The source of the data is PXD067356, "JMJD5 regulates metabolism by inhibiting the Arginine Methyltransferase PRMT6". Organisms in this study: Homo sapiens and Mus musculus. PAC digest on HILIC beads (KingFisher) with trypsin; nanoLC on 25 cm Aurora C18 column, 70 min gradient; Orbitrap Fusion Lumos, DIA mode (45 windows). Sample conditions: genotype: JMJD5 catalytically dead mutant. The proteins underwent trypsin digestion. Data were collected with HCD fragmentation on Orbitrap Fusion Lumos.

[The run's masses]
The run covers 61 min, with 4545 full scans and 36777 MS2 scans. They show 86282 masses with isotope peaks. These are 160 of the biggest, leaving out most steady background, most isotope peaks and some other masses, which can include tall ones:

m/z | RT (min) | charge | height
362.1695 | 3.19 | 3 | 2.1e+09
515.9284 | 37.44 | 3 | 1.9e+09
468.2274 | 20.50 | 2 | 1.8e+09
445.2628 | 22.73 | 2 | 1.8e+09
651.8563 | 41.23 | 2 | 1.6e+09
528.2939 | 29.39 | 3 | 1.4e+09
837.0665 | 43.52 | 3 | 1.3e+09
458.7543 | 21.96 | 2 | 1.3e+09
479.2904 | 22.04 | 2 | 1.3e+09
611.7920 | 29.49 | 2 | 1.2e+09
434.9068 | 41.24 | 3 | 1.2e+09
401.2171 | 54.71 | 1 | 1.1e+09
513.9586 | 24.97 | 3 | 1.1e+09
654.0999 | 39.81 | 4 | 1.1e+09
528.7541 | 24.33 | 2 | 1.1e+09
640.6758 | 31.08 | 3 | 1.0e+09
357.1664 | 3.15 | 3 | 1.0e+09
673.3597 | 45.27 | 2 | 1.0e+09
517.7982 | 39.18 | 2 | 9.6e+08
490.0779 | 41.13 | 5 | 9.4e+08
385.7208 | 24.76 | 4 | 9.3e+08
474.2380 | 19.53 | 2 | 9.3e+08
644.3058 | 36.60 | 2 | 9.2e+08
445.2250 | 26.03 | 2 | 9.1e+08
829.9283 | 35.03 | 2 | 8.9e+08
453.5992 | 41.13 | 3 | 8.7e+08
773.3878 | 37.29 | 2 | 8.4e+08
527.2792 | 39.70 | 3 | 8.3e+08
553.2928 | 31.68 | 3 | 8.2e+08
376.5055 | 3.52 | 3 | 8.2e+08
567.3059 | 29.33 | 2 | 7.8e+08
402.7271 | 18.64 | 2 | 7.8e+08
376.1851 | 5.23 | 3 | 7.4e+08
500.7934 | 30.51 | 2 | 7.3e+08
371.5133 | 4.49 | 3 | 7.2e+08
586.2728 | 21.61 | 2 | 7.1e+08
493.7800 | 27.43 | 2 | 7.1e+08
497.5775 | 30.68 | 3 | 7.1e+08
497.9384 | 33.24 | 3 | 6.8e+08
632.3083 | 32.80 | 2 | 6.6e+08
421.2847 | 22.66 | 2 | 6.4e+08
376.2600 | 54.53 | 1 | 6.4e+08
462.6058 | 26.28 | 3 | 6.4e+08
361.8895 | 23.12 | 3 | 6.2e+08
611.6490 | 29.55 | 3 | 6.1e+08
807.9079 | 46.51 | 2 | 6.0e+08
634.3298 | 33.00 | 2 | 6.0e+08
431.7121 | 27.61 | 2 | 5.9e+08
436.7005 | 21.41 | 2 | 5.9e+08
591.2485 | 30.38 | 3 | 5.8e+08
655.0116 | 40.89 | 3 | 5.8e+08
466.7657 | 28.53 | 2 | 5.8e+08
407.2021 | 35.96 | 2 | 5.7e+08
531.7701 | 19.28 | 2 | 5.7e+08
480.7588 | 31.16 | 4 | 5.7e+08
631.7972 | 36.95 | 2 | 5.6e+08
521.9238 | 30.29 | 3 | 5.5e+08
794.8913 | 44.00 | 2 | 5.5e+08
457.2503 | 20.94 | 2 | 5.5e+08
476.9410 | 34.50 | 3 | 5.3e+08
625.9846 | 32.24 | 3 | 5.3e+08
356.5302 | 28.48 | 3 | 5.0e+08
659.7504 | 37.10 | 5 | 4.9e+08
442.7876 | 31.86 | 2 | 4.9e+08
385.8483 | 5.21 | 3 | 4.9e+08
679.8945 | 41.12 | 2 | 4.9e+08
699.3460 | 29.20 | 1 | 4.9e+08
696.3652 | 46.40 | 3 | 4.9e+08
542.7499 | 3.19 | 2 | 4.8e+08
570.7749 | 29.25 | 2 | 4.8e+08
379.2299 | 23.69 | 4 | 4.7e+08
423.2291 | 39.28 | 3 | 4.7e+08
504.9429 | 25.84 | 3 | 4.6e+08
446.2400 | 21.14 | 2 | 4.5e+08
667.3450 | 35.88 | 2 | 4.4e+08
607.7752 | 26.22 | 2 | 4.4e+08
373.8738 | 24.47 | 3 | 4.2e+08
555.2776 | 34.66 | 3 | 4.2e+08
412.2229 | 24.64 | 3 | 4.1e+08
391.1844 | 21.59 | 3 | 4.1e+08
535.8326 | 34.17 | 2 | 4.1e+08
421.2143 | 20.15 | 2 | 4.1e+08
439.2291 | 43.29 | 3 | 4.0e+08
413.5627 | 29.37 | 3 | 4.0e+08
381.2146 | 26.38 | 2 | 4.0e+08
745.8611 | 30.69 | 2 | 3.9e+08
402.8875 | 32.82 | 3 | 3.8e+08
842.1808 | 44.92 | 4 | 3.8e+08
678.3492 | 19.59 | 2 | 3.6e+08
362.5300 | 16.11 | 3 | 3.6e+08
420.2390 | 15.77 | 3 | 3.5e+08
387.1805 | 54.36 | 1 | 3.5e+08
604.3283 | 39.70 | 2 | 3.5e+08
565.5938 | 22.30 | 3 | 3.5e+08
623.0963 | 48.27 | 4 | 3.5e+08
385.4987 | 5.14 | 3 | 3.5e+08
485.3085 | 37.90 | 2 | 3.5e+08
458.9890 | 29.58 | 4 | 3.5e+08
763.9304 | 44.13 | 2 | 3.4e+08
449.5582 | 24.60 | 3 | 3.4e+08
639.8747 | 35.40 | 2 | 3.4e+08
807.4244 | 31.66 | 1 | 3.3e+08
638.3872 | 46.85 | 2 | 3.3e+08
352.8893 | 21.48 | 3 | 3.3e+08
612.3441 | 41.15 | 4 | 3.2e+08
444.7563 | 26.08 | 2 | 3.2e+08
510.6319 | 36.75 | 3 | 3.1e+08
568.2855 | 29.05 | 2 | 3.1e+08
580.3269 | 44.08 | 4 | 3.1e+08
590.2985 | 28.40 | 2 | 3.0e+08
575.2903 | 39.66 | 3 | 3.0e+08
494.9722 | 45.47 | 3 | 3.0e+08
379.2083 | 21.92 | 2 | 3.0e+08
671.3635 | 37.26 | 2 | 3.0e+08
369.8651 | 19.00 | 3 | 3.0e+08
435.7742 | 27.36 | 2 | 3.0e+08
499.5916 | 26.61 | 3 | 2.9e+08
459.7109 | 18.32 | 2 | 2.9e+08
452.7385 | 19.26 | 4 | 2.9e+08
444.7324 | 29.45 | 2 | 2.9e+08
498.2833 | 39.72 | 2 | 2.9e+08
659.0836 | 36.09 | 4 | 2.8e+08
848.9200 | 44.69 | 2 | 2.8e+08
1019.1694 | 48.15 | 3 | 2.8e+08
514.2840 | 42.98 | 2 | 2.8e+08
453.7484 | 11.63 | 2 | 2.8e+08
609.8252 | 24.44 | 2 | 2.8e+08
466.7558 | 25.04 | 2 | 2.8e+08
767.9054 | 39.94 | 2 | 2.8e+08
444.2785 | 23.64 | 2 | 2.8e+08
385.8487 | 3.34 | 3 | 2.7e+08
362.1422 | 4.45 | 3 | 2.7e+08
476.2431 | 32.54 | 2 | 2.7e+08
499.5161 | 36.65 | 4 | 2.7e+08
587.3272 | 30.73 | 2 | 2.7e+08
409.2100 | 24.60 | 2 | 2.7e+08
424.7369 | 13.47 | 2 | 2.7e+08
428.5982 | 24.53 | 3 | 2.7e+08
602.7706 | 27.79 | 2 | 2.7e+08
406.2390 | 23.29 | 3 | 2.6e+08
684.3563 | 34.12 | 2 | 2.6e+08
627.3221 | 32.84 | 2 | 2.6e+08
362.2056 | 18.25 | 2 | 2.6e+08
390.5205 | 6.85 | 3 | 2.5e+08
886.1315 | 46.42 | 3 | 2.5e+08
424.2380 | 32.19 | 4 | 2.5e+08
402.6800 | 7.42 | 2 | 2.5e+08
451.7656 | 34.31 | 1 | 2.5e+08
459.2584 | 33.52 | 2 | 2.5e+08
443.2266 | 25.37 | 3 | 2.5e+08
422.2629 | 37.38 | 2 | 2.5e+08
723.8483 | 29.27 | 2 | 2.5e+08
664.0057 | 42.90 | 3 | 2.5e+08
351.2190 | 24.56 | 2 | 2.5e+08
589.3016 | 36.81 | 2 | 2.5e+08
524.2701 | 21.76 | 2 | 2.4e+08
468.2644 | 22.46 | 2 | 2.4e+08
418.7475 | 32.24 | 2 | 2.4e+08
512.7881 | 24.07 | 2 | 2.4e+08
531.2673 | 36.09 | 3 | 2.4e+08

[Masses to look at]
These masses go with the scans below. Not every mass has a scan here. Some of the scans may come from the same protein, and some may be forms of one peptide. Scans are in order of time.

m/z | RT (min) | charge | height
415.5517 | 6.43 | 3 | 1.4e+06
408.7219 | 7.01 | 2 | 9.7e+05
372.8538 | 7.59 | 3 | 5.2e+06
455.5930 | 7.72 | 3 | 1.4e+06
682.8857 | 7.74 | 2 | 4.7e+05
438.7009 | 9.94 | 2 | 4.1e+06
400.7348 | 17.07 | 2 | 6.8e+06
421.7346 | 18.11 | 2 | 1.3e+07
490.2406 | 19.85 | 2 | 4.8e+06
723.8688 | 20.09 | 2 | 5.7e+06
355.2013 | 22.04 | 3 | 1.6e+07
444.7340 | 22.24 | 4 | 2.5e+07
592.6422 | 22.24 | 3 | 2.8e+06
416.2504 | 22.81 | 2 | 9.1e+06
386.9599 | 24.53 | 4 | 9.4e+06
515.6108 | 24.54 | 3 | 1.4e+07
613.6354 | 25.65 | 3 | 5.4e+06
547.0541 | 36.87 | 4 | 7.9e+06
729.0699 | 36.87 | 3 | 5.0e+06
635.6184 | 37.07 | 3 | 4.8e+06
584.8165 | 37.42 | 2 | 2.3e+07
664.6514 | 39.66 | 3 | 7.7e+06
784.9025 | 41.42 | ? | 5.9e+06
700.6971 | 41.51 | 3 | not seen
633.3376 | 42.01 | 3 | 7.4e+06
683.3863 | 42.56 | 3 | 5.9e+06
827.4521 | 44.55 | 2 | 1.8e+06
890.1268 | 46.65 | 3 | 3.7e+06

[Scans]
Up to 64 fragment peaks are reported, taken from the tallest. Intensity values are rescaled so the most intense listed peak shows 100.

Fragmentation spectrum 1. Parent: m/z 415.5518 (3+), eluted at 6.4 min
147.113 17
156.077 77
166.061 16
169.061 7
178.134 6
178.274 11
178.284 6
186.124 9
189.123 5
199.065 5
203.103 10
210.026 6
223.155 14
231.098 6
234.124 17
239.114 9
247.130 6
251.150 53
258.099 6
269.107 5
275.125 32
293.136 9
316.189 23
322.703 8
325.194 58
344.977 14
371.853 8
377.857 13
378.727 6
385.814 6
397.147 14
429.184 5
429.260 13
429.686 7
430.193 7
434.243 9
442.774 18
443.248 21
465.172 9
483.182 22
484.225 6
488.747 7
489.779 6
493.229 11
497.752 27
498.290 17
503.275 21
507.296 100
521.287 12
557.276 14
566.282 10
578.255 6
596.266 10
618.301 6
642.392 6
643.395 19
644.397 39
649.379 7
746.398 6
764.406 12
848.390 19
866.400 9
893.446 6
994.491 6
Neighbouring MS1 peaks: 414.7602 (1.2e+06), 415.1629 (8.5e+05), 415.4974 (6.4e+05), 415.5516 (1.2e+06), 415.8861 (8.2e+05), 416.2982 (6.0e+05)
Peak assignments:
147.113,y1
649.379,y5
325.194,y5^2+
764.406,y6
893.446,y7
994.491,y8
497.752,y8^2+
566.282,y9^2+
377.857,y9^3+
251.150,b2
596.266,b5
316.189,y5-H2O^2+
746.398,y6-H2O
488.747,y8-H2O^2+
557.276,y9-H2O^2+
578.255,b5-H2O
223.155,a2
483.182,internal-HTED
503.275,internal-SRMK
Sequence: LHTEDSRMKK [99%]

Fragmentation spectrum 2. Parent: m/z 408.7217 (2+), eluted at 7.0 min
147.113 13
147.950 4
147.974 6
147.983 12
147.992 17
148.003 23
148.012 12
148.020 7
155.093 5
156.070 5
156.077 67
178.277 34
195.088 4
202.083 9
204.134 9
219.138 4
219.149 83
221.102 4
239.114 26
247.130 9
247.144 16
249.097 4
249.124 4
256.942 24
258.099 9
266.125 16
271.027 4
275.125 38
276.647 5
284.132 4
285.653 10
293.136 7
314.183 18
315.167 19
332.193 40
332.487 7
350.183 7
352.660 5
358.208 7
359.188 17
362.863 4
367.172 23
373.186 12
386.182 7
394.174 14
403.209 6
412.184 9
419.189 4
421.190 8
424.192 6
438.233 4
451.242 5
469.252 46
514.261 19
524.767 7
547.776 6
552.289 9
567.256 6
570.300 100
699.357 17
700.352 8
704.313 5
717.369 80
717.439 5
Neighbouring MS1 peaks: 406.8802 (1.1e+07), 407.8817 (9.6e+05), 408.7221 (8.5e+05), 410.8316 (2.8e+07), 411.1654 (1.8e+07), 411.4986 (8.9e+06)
Peak assignments:
147.113,y1
204.134,y2
332.193,y3
469.252,y4
570.300,y5
285.653,y5^2+
717.369,y6
359.188,y6^2+
247.144,b2
314.183,y3-H2O
315.167,y3-NH3
451.242,y4-H2O
552.289,y5-H2O
276.647,y5-H2O^2+
699.357,y6-H2O
350.183,y6-H2O^2+
219.149,a2
221.102,internal-TH-H2O
239.114,internal-TH
249.124,internal-FT
266.125,internal-HQ
367.172,internal-THQ
386.182,internal-FTH
424.192,internal-THQG
Sequence: VFTHQGK [99%]

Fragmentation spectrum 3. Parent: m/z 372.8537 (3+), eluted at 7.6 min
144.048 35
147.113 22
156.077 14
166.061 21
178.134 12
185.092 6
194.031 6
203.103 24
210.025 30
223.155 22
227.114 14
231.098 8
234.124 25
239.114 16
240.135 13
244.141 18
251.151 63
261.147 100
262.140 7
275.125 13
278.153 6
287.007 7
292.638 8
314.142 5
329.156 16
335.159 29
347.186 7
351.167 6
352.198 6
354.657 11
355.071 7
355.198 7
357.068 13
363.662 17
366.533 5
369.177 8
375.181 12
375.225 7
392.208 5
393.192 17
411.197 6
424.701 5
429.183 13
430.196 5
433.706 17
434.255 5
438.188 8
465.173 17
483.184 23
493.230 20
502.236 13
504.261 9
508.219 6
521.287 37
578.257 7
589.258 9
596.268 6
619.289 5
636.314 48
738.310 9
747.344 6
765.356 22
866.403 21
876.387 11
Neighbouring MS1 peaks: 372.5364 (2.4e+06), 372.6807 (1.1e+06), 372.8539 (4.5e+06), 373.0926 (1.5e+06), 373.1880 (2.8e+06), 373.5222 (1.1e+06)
Compared with scan 1, this peptide measures about 128.09 Da lighter. Recurring here: that scan's b2, b5 and y1. Shifted by that mass, divided by the ion's charge: that scan's y5 to 521.287 (y4 here), y5^2+ to 261.147 (y4^2+ here), y6 to 636.314 (y5 here), y7 to 765.356 (y6 here), y8 to 866.403 (y7 here).
Peak assignments:
147.113,y1
278.153,y2
434.255,y3
521.287,y4
261.147,y4^2+
636.314,y5
765.356,y6
866.403,y7
433.706,y7^2+
502.236,y8^2+
335.159,y8^3+
251.151,b2
352.198,b3
596.268,b5
504.261,y4-NH3
619.289,y5-NH3
747.344,y6-H2O
424.701,y7-H2O^2+
493.230,y8-H2O^2+
578.257,b5-H2O
411.197,b7-H2O^2+
223.155,a2
203.103,internal-TE-CO
231.098,internal-TE
239.114,internal-HT
244.141,internal-SR
375.181,internal-SRM
483.184,internal-HTED
Sequence: LHTEDSRMK [99%]

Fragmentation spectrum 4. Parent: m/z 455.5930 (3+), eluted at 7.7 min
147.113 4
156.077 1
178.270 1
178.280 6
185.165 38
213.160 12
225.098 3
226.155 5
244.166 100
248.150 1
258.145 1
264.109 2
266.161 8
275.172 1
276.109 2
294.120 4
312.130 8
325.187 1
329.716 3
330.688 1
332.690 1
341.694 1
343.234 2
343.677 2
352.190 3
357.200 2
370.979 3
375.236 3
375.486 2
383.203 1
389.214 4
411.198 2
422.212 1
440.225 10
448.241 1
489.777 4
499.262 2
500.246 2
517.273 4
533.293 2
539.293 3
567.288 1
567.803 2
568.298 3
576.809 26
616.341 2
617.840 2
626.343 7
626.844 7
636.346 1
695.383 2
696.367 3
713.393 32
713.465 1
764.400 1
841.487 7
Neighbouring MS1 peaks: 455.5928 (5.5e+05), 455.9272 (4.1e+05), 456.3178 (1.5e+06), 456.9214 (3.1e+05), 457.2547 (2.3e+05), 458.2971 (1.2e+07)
Peak assignments:
147.113,y1
275.172,y2
389.214,y3
517.273,y4
616.341,y5
713.393,y6
357.200,y6^2+
841.487,y7
489.777,y8^2+
533.293,y9^2+
576.809,y10^2+
626.343,y11^2+
213.160,b2
258.145,y2-NH3
499.262,y4-H2O
500.246,y4-NH3
696.367,y6-NH3
567.803,y10-H2O^2+
568.298,y10-NH3^2+
185.165,a2
225.098,internal-SH
226.155,internal-KP
266.161,internal-HK
294.120,internal-SSH-H2O
312.130,internal-SSH
325.187,internal-PVQ
411.198,internal-VSSH
440.225,internal-SSHK
567.288,internal-PVQNQ
626.844,y11^2+ M+1
Sequence: LVSSHKPVQNQK [99%]

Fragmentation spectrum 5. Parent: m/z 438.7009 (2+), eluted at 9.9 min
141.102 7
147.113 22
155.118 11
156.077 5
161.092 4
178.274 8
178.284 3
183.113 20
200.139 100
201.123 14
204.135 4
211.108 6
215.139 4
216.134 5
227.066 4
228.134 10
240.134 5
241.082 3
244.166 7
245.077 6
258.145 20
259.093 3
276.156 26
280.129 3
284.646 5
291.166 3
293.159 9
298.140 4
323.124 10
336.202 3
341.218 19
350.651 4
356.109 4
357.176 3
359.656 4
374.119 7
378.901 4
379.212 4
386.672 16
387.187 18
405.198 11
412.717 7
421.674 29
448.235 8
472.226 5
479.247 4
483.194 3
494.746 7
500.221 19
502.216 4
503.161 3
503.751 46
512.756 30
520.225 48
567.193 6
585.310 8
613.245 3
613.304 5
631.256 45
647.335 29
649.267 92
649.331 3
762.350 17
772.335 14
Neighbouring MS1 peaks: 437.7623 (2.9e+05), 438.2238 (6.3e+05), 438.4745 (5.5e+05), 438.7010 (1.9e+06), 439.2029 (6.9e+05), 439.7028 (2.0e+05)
Peak assignments:
147.113,y1
276.156,y2
405.198,y3
520.225,y4
649.267,y5
762.350,y6
228.134,b2
357.176,b3
258.145,y2-H2O
387.187,y3-H2O
502.216,y4-H2O
631.256,y5-H2O
211.108,b2-NH3
200.139,a2
227.066,internal-ED-H2O
241.082,internal-EE-H2O
245.077,internal-ED
259.093,internal-EE
356.109,internal-EDE-H2O
374.119,internal-EDE
503.161,internal-EDEE
Sequence: NLEDEEK [99%]

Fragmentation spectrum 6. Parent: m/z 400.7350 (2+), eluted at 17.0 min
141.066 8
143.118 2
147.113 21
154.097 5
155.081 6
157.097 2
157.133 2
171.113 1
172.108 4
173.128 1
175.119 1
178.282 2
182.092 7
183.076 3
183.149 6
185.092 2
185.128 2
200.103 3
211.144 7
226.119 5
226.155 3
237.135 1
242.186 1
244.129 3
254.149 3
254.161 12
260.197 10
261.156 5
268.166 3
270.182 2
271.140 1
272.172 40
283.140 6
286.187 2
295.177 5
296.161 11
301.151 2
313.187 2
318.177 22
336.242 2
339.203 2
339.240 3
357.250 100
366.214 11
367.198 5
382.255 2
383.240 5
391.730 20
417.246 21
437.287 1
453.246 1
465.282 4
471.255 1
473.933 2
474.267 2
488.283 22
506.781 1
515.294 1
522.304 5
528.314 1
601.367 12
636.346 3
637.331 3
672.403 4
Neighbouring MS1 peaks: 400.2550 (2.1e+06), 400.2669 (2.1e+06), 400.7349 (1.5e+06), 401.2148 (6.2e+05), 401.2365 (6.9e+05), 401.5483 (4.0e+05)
Peak assignments:
147.113,y1
261.156,y2
318.177,y3
417.246,y4
488.283,y5
601.367,y6
672.403,y7
200.103,b2
313.187,b3
244.129,y2-NH3
301.151,y3-NH3
471.255,y5-NH3
182.092,b2-H2O
183.076,b2-NH3
295.177,b3-H2O
296.161,b3-NH3
366.214,b4-H2O
367.198,b4-NH3
465.282,b5-H2O
522.304,b6-H2O
636.346,b7-H2O
637.331,b7-NH3
172.108,a2
391.730,prec-H2O^2+
143.118,internal-AV-CO
157.097,internal-VG
157.133,internal-AL-CO
171.113,internal-AV
185.128,internal-AL
271.140,internal-VGN
Sequence: QALAVGNK [99%]

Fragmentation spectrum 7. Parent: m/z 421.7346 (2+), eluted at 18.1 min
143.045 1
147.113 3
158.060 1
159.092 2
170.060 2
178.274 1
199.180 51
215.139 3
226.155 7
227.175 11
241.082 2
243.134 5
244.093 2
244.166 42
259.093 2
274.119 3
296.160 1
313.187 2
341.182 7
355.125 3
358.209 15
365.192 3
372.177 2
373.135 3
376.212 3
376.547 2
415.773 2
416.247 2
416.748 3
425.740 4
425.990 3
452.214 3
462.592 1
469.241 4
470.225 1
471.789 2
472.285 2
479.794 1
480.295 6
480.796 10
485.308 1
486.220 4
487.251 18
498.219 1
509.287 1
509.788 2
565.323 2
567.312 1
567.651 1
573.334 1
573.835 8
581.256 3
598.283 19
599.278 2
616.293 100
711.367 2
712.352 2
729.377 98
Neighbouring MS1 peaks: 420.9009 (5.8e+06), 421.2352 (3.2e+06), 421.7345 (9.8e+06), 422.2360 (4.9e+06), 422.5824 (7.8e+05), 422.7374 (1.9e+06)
Peak assignments:
147.113,y1
244.166,y2
358.209,y3
487.251,y4
616.293,y5
729.377,y6
365.192,y6^2+
227.175,b2
226.155,y2-H2O
341.182,y3-NH3
469.241,y4-H2O
470.225,y4-NH3
598.283,y5-H2O
711.367,y6-H2O
712.352,y6-NH3
199.180,a2
215.139,internal-LE-CO
241.082,internal-EE-H2O
243.134,internal-LE
244.093,internal-EN
259.093,internal-EE
355.125,internal-EEN-H2O
372.177,internal-LEE
373.135,internal-EEN
486.220,internal-LEEN
Sequence: ILEENPK [99%]

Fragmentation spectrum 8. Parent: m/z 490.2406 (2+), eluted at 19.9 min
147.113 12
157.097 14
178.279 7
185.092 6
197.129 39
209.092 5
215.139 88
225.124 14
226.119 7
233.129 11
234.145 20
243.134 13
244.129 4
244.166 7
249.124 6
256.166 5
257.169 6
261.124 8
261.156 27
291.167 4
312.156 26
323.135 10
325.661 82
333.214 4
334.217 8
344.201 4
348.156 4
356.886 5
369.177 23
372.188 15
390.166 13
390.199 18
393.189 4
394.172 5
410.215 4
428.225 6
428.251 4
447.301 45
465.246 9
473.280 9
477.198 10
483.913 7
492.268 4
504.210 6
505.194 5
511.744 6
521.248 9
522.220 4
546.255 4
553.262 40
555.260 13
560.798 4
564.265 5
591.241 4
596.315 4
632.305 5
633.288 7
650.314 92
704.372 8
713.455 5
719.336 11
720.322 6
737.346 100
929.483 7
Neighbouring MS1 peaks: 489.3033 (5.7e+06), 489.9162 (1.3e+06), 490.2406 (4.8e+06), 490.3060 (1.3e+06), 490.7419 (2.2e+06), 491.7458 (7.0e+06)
Peak assignments:
147.113,y1
261.156,y2
390.199,y3
553.262,y4
650.314,y5
325.661,y5^2+
737.346,y6
369.177,y6^2+
243.134,b2
244.129,y2-NH3
372.188,y3-H2O
632.305,y5-H2O
633.288,y5-NH3
720.322,y6-NH3
225.124,b2-H2O
312.156,b3-H2O
215.139,a2
157.097,internal-SP-CO
185.092,internal-SP
233.129,internal-PY-CO
261.124,internal-PY
348.156,internal-SPY
390.166,internal-PYE
477.198,internal-SPYE
504.210,internal-PYEN
Sequence: EISPYENK [99%]

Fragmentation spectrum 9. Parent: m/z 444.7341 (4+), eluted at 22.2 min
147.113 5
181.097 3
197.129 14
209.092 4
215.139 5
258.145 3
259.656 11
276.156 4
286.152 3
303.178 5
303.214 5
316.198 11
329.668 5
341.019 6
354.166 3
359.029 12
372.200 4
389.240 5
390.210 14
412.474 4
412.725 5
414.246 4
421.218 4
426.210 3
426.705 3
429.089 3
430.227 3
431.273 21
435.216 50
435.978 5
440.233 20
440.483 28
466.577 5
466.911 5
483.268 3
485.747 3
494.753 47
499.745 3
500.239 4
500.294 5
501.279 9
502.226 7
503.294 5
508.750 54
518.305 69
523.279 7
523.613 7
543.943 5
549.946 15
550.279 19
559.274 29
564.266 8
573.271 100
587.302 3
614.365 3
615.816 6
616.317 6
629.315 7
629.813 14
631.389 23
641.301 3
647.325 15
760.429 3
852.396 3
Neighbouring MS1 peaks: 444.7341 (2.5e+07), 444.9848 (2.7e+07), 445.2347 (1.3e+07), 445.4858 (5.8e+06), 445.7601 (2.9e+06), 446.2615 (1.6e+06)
Peak assignments:
147.113,y1
303.214,y2
431.273,y3
518.305,y4
259.656,y4^2+
631.389,y5
316.198,y5^2+
760.429,y6
412.474,y13^4+
286.152,b2
502.226,b4
329.668,b5^2+
435.216,b7^2+
508.750,b8^2+
573.271,b9^2+
629.813,b10^2+
543.943,b13^3+
414.246,y3-NH3
500.294,y4-H2O
501.279,y4-NH3
614.365,y5-NH3
641.301,b5-NH3
852.396,b7-NH3
426.210,b7-H2O^2+
426.705,b7-NH3^2+
499.745,b8-H2O^2+
500.239,b8-NH3^2+
564.266,b9-H2O^2+
440.233,prec-H2O^4+
440.483,prec-NH3^4+
372.200,internal-SQR
412.725,y13^4+ M+1
Sequence: ERTDRPNFELSQRK [99%]

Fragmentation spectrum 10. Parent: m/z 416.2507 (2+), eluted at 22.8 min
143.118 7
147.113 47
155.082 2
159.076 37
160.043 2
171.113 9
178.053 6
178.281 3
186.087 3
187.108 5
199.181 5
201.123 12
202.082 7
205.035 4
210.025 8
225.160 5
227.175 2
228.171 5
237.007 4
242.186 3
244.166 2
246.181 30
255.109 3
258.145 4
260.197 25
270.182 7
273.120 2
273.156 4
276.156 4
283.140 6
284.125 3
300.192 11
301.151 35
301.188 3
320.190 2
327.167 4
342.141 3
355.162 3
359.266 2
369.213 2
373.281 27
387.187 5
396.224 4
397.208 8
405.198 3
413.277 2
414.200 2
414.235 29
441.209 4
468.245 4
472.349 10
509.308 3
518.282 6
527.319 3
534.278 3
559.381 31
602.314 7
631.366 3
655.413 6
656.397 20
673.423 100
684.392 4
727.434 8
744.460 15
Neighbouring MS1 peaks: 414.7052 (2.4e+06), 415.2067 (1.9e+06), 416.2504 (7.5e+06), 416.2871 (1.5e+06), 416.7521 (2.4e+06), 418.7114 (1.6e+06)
Peak assignments:
147.113,y1
260.197,y2
373.281,y3
472.349,y4
559.381,y5
673.423,y6
744.460,y7
159.076,b2
273.120,b3
242.186,y2-H2O
655.413,y6-H2O
656.397,y6-NH3
727.434,y7-NH3
255.109,b3-H2O
342.141,b4-H2O
441.209,b5-H2O
186.087,internal-AN
187.108,internal-SV
199.181,internal-LI-CO
202.082,internal-NS
227.175,internal-LI
283.140,internal-NSV-H2O
300.192,internal-SVL
301.151,internal-NSV
413.277,internal-SVLI
414.235,internal-NSVL
Sequence: SANSVLIK [99%]

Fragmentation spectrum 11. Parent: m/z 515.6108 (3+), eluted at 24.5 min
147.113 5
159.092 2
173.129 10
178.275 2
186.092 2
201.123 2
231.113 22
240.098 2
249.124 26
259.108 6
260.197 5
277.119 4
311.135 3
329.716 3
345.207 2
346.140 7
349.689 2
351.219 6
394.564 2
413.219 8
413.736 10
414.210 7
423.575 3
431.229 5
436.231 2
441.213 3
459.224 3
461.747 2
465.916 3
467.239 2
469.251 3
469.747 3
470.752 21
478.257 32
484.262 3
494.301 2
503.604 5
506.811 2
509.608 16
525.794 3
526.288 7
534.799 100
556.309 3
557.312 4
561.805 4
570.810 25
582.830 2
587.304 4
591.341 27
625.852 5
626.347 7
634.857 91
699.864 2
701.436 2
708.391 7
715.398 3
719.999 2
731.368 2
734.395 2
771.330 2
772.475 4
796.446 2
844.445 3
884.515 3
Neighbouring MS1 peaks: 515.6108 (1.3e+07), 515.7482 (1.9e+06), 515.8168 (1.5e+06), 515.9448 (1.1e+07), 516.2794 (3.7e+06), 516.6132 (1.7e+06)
Peak assignments:
147.113,y1
345.207,y5^2+
413.736,y6^2+
478.257,y7^2+
534.799,y8^2+
591.341,y9^2+
394.564,y9^3+
634.857,y10^2+
423.575,y10^3+
708.391,y11^2+
277.119,b2
699.864,b11^2+
469.251,y7-H2O^2+
469.747,y7-NH3^2+
525.794,y8-H2O^2+
526.288,y8-NH3^2+
582.830,y9-NH3^2+
625.852,y10-H2O^2+
626.347,y10-NH3^2+
259.108,b2-H2O
346.140,b3-H2O
459.224,b4-H2O
249.124,a2
509.608,prec-H2O^3+
173.129,internal-SI-CO
201.123,internal-SI
Sequence: EFSIIEHTRERK [99%]

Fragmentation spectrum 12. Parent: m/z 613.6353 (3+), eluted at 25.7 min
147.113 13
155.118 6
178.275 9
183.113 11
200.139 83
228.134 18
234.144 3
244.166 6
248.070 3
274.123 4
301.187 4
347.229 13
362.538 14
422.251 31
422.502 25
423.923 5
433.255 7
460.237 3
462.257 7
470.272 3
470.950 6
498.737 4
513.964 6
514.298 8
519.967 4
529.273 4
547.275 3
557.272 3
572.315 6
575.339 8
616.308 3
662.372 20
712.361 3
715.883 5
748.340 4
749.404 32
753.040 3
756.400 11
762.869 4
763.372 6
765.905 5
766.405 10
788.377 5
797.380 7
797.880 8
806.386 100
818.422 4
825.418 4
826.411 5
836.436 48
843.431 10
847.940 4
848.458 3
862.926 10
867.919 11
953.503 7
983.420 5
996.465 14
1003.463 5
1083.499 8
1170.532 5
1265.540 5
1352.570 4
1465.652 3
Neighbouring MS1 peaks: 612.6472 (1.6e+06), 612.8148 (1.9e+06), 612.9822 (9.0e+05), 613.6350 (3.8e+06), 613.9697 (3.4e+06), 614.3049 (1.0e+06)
Peak assignments:
147.113,y1
347.229,y3
462.257,y4
575.339,y5
662.372,y6
749.404,y7
836.436,y8
996.465,y9
498.737,y9^2+
1083.499,y10
1170.532,y11
762.869,y14^2+
806.386,y15^2+
862.926,y16^2+
228.134,b2
572.315,b5
756.400,b7
843.431,b8
1003.463,b9
818.422,y8-H2O
797.380,y15-H2O^2+
797.880,y15-NH3^2+
825.418,b8-H2O
826.411,b8-NH3
200.139,a2
248.070,internal-SC(cam)
763.372,y14^2+ M+1
Sequence: NLSRTPSSC(cam)SSSLDSIK [99%]

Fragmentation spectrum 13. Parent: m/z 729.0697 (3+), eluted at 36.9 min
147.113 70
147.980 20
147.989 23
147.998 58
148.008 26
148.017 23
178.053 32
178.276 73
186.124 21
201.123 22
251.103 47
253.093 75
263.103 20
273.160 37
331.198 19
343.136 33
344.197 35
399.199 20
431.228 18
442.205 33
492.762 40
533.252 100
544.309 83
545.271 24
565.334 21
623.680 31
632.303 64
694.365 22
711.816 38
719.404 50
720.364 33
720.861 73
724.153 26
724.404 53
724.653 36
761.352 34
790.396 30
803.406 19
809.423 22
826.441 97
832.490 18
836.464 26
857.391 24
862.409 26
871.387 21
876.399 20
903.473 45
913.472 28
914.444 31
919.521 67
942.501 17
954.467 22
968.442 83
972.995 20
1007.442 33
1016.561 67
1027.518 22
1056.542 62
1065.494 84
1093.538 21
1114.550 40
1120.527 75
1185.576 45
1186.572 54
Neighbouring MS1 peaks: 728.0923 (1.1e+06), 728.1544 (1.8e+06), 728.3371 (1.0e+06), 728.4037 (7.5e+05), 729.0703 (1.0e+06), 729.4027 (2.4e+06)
Peak assignments:
147.113,y1
719.404,y6
832.490,y7
919.521,y8
565.334,y10^2+
942.501,b8
1056.542,b9
Sequence: ERIQQSLSNPLSISLTDRK [90%]

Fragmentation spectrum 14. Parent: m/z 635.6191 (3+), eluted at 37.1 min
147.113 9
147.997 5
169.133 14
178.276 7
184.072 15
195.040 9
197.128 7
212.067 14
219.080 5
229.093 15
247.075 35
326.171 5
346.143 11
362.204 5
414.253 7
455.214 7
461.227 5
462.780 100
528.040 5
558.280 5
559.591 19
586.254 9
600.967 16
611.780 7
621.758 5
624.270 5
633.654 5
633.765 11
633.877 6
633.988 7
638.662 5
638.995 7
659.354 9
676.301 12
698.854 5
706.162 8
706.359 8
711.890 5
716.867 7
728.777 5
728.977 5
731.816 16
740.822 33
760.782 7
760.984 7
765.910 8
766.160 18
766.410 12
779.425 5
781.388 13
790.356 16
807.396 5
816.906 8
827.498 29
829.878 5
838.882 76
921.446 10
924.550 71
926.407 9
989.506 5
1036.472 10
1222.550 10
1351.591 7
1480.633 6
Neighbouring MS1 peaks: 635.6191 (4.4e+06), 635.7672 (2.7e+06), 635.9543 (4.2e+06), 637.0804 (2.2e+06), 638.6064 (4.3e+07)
Peak assignments:
147.113,y1
921.446,y8
461.227,y8^2+
1036.472,y9
1222.550,y10
611.780,y10^2+
1351.591,y11
676.301,y11^2+
1480.633,y12
740.822,y12^2+
790.356,y13^2+
838.882,y14^2+
559.591,y14^3+
229.093,b2
731.816,y12-H2O^2+
829.878,y14-H2O^2+
212.067,b2-NH3
326.171,internal-PVE
455.214,internal-PVEE
Sequence: NNPVEEWDSEMRAAEK [99%]

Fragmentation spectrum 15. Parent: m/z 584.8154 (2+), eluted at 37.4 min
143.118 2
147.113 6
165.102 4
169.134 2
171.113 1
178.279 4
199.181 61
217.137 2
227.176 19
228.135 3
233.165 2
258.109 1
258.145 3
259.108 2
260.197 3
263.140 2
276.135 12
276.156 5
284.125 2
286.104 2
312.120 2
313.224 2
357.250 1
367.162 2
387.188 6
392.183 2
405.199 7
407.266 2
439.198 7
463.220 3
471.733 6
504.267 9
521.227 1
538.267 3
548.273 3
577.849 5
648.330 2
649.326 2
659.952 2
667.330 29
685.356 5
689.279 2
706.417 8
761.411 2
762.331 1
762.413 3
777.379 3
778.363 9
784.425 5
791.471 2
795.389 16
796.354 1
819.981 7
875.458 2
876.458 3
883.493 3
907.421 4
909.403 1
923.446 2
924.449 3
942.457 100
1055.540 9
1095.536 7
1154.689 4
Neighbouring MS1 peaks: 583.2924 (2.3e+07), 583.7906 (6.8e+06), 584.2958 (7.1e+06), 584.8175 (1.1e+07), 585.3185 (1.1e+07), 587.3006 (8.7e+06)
Peak assignments:
147.113,y1
276.156,y2
405.199,y3
504.267,y4
667.330,y5
795.389,y6
942.457,y7
471.733,y7^2+
1055.540,y8
227.176,b2
258.145,y2-H2O
387.188,y3-H2O
777.379,y6-H2O
778.363,y6-NH3
924.449,y7-H2O
463.220,y7-NH3^2+
876.458,b7-NH3
199.181,a2
263.140,internal-YV
276.135,internal-FQ
392.183,internal-YVE
439.198,internal-FQY
521.227,internal-YVEE
538.267,internal-FQYV
Sequence: LIFQYVEEK [99%]

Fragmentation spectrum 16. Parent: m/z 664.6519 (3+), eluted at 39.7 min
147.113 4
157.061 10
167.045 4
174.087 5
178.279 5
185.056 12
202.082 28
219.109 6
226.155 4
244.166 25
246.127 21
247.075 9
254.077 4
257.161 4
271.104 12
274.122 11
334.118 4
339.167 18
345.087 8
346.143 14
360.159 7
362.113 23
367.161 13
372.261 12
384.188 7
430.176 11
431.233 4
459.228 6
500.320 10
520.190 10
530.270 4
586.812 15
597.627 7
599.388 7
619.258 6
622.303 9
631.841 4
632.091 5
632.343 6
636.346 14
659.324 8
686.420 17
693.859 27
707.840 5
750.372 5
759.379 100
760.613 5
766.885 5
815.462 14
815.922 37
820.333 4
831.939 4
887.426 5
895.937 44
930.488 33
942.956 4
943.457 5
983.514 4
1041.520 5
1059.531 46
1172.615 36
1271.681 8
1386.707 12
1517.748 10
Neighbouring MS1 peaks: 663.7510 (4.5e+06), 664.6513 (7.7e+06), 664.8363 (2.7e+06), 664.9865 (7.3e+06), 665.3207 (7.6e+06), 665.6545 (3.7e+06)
Peak assignments:
147.113,y1
244.166,y2
372.261,y3
500.320,y4
599.388,y5
686.420,y6
815.462,y7
930.488,y8
1059.531,y9
530.270,y9^2+
1172.615,y10
586.812,y10^2+
1271.681,y11
636.346,y11^2+
1386.707,y12
693.859,y12^2+
1517.748,y13
759.379,y13^2+
815.922,y14^2+
895.937,y15^2+
597.627,y15^3+
202.082,b2
362.113,b3
820.333,b7
226.155,y2-H2O
1041.520,y9-H2O
750.372,y13-H2O^2+
887.426,y15-NH3^2+
185.056,b2-NH3
345.087,b3-NH3
174.087,a2
334.118,a3
246.127,internal-C(cam)I-CO
247.075,internal-MD
257.161,internal-QK
274.122,internal-C(cam)I
346.143,internal-MDV
360.159,internal-IMD
459.228,internal-IMDV
520.190,internal-C(cam)IMD
Sequence: SNC(cam)IMDVLEDESVQKPK [99%]

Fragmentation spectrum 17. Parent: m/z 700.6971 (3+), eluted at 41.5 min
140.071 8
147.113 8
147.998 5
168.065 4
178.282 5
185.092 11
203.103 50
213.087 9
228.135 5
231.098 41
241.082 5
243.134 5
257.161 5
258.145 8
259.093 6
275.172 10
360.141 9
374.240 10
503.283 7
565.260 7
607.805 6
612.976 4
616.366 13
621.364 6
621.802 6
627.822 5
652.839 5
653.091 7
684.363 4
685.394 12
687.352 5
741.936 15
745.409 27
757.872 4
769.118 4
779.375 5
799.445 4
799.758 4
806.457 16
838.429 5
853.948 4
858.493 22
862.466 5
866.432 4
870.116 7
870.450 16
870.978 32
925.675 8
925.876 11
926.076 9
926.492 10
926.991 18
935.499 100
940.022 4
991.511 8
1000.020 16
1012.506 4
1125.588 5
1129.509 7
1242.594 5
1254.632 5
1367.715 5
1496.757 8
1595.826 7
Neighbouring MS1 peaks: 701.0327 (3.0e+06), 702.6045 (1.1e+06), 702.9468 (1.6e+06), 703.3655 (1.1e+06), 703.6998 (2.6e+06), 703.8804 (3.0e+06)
Peak assignments:
147.113,y1
275.172,y2
374.240,y3
503.283,y4
616.366,y5
745.409,y6
858.493,y7
621.364,y10^2+
685.394,y11^2+
741.936,y12^2+
806.457,y13^2+
870.978,y14^2+
935.499,y15^2+
1000.020,y16^2+
231.098,b2
360.141,b3
1129.509,b9
565.260,b9^2+
1242.594,b10
621.802,b10^2+
257.161,y2-H2O
258.145,y2-NH3
862.466,y14-NH3^2+
926.492,y15-H2O^2+
926.991,y15-NH3^2+
991.511,y16-NH3^2+
213.087,b2-H2O
203.103,a2
228.135,internal-NL
241.082,internal-EE-H2O
243.134,internal-EL
259.093,internal-EE
Sequence: TEEEELQRNLLELEVQK [99%]

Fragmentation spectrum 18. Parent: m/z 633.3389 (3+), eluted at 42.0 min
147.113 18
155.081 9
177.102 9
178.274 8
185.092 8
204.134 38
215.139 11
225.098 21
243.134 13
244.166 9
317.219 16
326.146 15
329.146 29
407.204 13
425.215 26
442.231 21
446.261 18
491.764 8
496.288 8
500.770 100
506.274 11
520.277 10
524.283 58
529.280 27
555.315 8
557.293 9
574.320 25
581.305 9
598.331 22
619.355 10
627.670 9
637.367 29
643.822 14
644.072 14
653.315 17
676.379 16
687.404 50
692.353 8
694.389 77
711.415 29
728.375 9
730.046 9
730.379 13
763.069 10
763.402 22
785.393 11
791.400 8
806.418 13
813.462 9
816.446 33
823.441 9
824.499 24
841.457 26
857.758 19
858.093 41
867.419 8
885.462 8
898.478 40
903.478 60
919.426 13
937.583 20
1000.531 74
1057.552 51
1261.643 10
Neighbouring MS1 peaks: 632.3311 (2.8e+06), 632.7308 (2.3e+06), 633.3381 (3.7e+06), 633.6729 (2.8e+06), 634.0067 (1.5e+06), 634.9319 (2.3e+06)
Peak assignments:
147.113,y1
204.134,y2
317.219,y3
446.261,y4
574.320,y5
687.404,y6
816.446,y7
903.478,y8
1000.531,y9
500.770,y9^2+
1057.552,y10
529.280,y10^2+
1261.643,y12
225.098,b2
326.146,b3
425.215,b4
524.283,b5
637.367,b6
694.389,b7
841.457,b8
898.478,b9
791.400,b15^2+
557.293,y5-NH3
885.462,y8-H2O
491.764,y9-H2O^2+
520.277,y10-H2O^2+
407.204,b4-H2O
506.274,b5-H2O
619.355,b6-H2O
676.379,b7-H2O
823.441,b8-H2O
496.288,a5
813.462,a8
627.670,prec-NH3^3+
155.081,internal-GP
185.092,internal-PS
215.139,internal-EL-CO
243.134,internal-EL
Sequence: SHTVVIGFGPSELQELGK [99%]

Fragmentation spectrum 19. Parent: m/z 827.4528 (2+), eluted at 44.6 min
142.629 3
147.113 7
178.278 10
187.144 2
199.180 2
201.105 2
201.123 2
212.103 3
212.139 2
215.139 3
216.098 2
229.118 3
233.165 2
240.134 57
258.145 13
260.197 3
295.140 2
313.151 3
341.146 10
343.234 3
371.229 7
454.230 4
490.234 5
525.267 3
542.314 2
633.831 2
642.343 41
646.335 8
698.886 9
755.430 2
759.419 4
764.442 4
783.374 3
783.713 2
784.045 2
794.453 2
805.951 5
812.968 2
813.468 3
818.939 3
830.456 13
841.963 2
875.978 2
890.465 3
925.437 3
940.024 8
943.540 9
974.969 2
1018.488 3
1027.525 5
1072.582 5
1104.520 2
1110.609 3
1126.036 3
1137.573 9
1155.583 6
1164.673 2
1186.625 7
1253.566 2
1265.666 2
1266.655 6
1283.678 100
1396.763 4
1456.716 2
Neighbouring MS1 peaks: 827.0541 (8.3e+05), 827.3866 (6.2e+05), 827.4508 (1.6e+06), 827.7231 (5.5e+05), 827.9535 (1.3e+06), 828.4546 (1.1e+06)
Peak assignments:
147.113,y1
490.234,y4
646.335,y5
759.419,y6
830.456,y7
943.540,y8
1072.582,y9
1186.625,y10
1283.678,y11
642.343,y11^2+
1396.763,y12
698.886,y12^2+
755.430,y13^2+
258.145,b2
371.229,b3
1164.673,b10
1265.666,y11-H2O
1266.655,y11-NH3
633.831,y11-NH3^2+
240.134,b2-H2O
343.234,a3
818.939,prec-NH3^2+
212.103,internal-PN
341.146,internal-PNE
454.230,internal-LPNE
525.267,internal-PNEIA
Sequence: (carb)-TLLPNEIAIRPMDK [90%]

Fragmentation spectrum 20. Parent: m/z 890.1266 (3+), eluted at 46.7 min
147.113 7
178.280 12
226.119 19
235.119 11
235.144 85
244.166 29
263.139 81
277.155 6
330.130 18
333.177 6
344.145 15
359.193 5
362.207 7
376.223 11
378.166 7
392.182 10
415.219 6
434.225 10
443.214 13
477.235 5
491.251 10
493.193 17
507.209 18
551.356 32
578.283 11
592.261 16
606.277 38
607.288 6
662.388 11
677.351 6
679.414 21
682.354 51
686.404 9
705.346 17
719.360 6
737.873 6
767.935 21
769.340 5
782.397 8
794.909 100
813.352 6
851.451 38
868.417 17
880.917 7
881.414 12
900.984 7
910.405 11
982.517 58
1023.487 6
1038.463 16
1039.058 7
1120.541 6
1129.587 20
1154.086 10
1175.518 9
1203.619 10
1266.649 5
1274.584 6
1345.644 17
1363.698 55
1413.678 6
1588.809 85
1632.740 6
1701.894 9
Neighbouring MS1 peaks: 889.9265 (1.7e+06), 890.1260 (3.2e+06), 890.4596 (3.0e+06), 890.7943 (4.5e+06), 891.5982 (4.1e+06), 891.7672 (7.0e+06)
Peak assignments:
147.113,y1
244.166,y2
551.356,y5
679.414,y6
982.517,y9
1129.587,y10
1266.649,y11
1363.698,y12
682.354,y12^2+
1588.809,y14
794.909,y14^2+
1701.894,y15
851.451,y15^2+
900.984,y16^2+
1039.058,y18^2+
1154.086,y20^2+
1203.619,y21^2+
263.139,b2
362.207,b3
477.235,b4
592.261,b5
705.346,b6
868.417,b7
662.388,y6-NH3
737.873,y13-NH3^2+
235.144,a2
677.351,a6
226.119,internal-PQ
235.119,internal-PH
277.155,internal-IY
330.130,internal-VDD
344.145,internal-DDI
376.223,internal-IYV
378.166,internal-YVD
392.182,internal-DIY
443.214,internal-VDDI
491.251,internal-DIYV
493.193,internal-YVDD
507.209,internal-DDIY
Sequence: VYVDDIYVIPQPHFSTDQPPLPK [99%]

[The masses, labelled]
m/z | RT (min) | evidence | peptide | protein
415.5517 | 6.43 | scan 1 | LHTEDSRMKK | KNL1
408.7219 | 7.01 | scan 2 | VFTHQGK | KNL1
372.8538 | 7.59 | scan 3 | LHTEDSRMK | KNL1
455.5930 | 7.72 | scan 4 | LVSSHKPVQNQK | AURKA
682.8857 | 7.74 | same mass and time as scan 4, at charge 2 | LVSSHKPVQNQK | AURKA
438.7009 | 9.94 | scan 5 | NLEDEEK | KNL1
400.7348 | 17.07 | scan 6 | QALAVGNK | KNL1
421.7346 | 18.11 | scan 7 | ILEENPK | KNL1
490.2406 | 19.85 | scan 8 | EISPYENK | KNL1
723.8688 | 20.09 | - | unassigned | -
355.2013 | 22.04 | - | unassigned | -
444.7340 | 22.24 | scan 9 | ERTDRPNFELSQRK | KNL1
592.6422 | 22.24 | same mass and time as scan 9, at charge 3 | ERTDRPNFELSQRK | KNL1
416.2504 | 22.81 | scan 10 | SANSVLIK | KNL1
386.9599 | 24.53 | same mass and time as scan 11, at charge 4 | EFSIIEHTRERK | KNL1
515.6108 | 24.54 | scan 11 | EFSIIEHTRERK | KNL1
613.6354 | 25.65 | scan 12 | NLSRTPSSC(cam)SSSLDSIK | KNL1
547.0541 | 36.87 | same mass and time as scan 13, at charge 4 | ERIQQSLSNPLSISLTDRK | KNL1
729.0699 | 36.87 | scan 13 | ERIQQSLSNPLSISLTDRK | KNL1
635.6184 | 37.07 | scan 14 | NNPVEEWDSEMRAAEK | KNL1
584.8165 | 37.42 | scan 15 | LIFQYVEEK | KNL1
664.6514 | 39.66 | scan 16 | SNC(cam)IMDVLEDESVQKPK | KNL1
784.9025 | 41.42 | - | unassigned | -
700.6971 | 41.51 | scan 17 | TEEEELQRNLLELEVQK | KNL1
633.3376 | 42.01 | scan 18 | SHTVVIGFGPSELQELGK | KNL1
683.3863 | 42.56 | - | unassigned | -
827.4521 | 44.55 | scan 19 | (carb)-TLLPNEIAIRPMDK | KNL1
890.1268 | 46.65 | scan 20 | VYVDDIYVIPQPHFSTDQPPLPK | KNL1

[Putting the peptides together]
- Scans 1, 2, 3, 5, 6, 7, 8, 9, 10, 11, 12, 13, 14, 15, 16, 17, 18, 19 and 20: 19 peptides of Outer kinetochore KNL1 complex subunit KNL1 (KNL1, Q8NG31). These scans cover residues 151-162, 214-223, 571-589, 793-810, 847-863, 994-1007, 1166-1179, 1208-1214, 1241-1248, 1458-1480, 1771-1778, 1831-1855, 2010-2016, 2061-2083, 2090-2106 and 2201-2209 of its 2342 residues.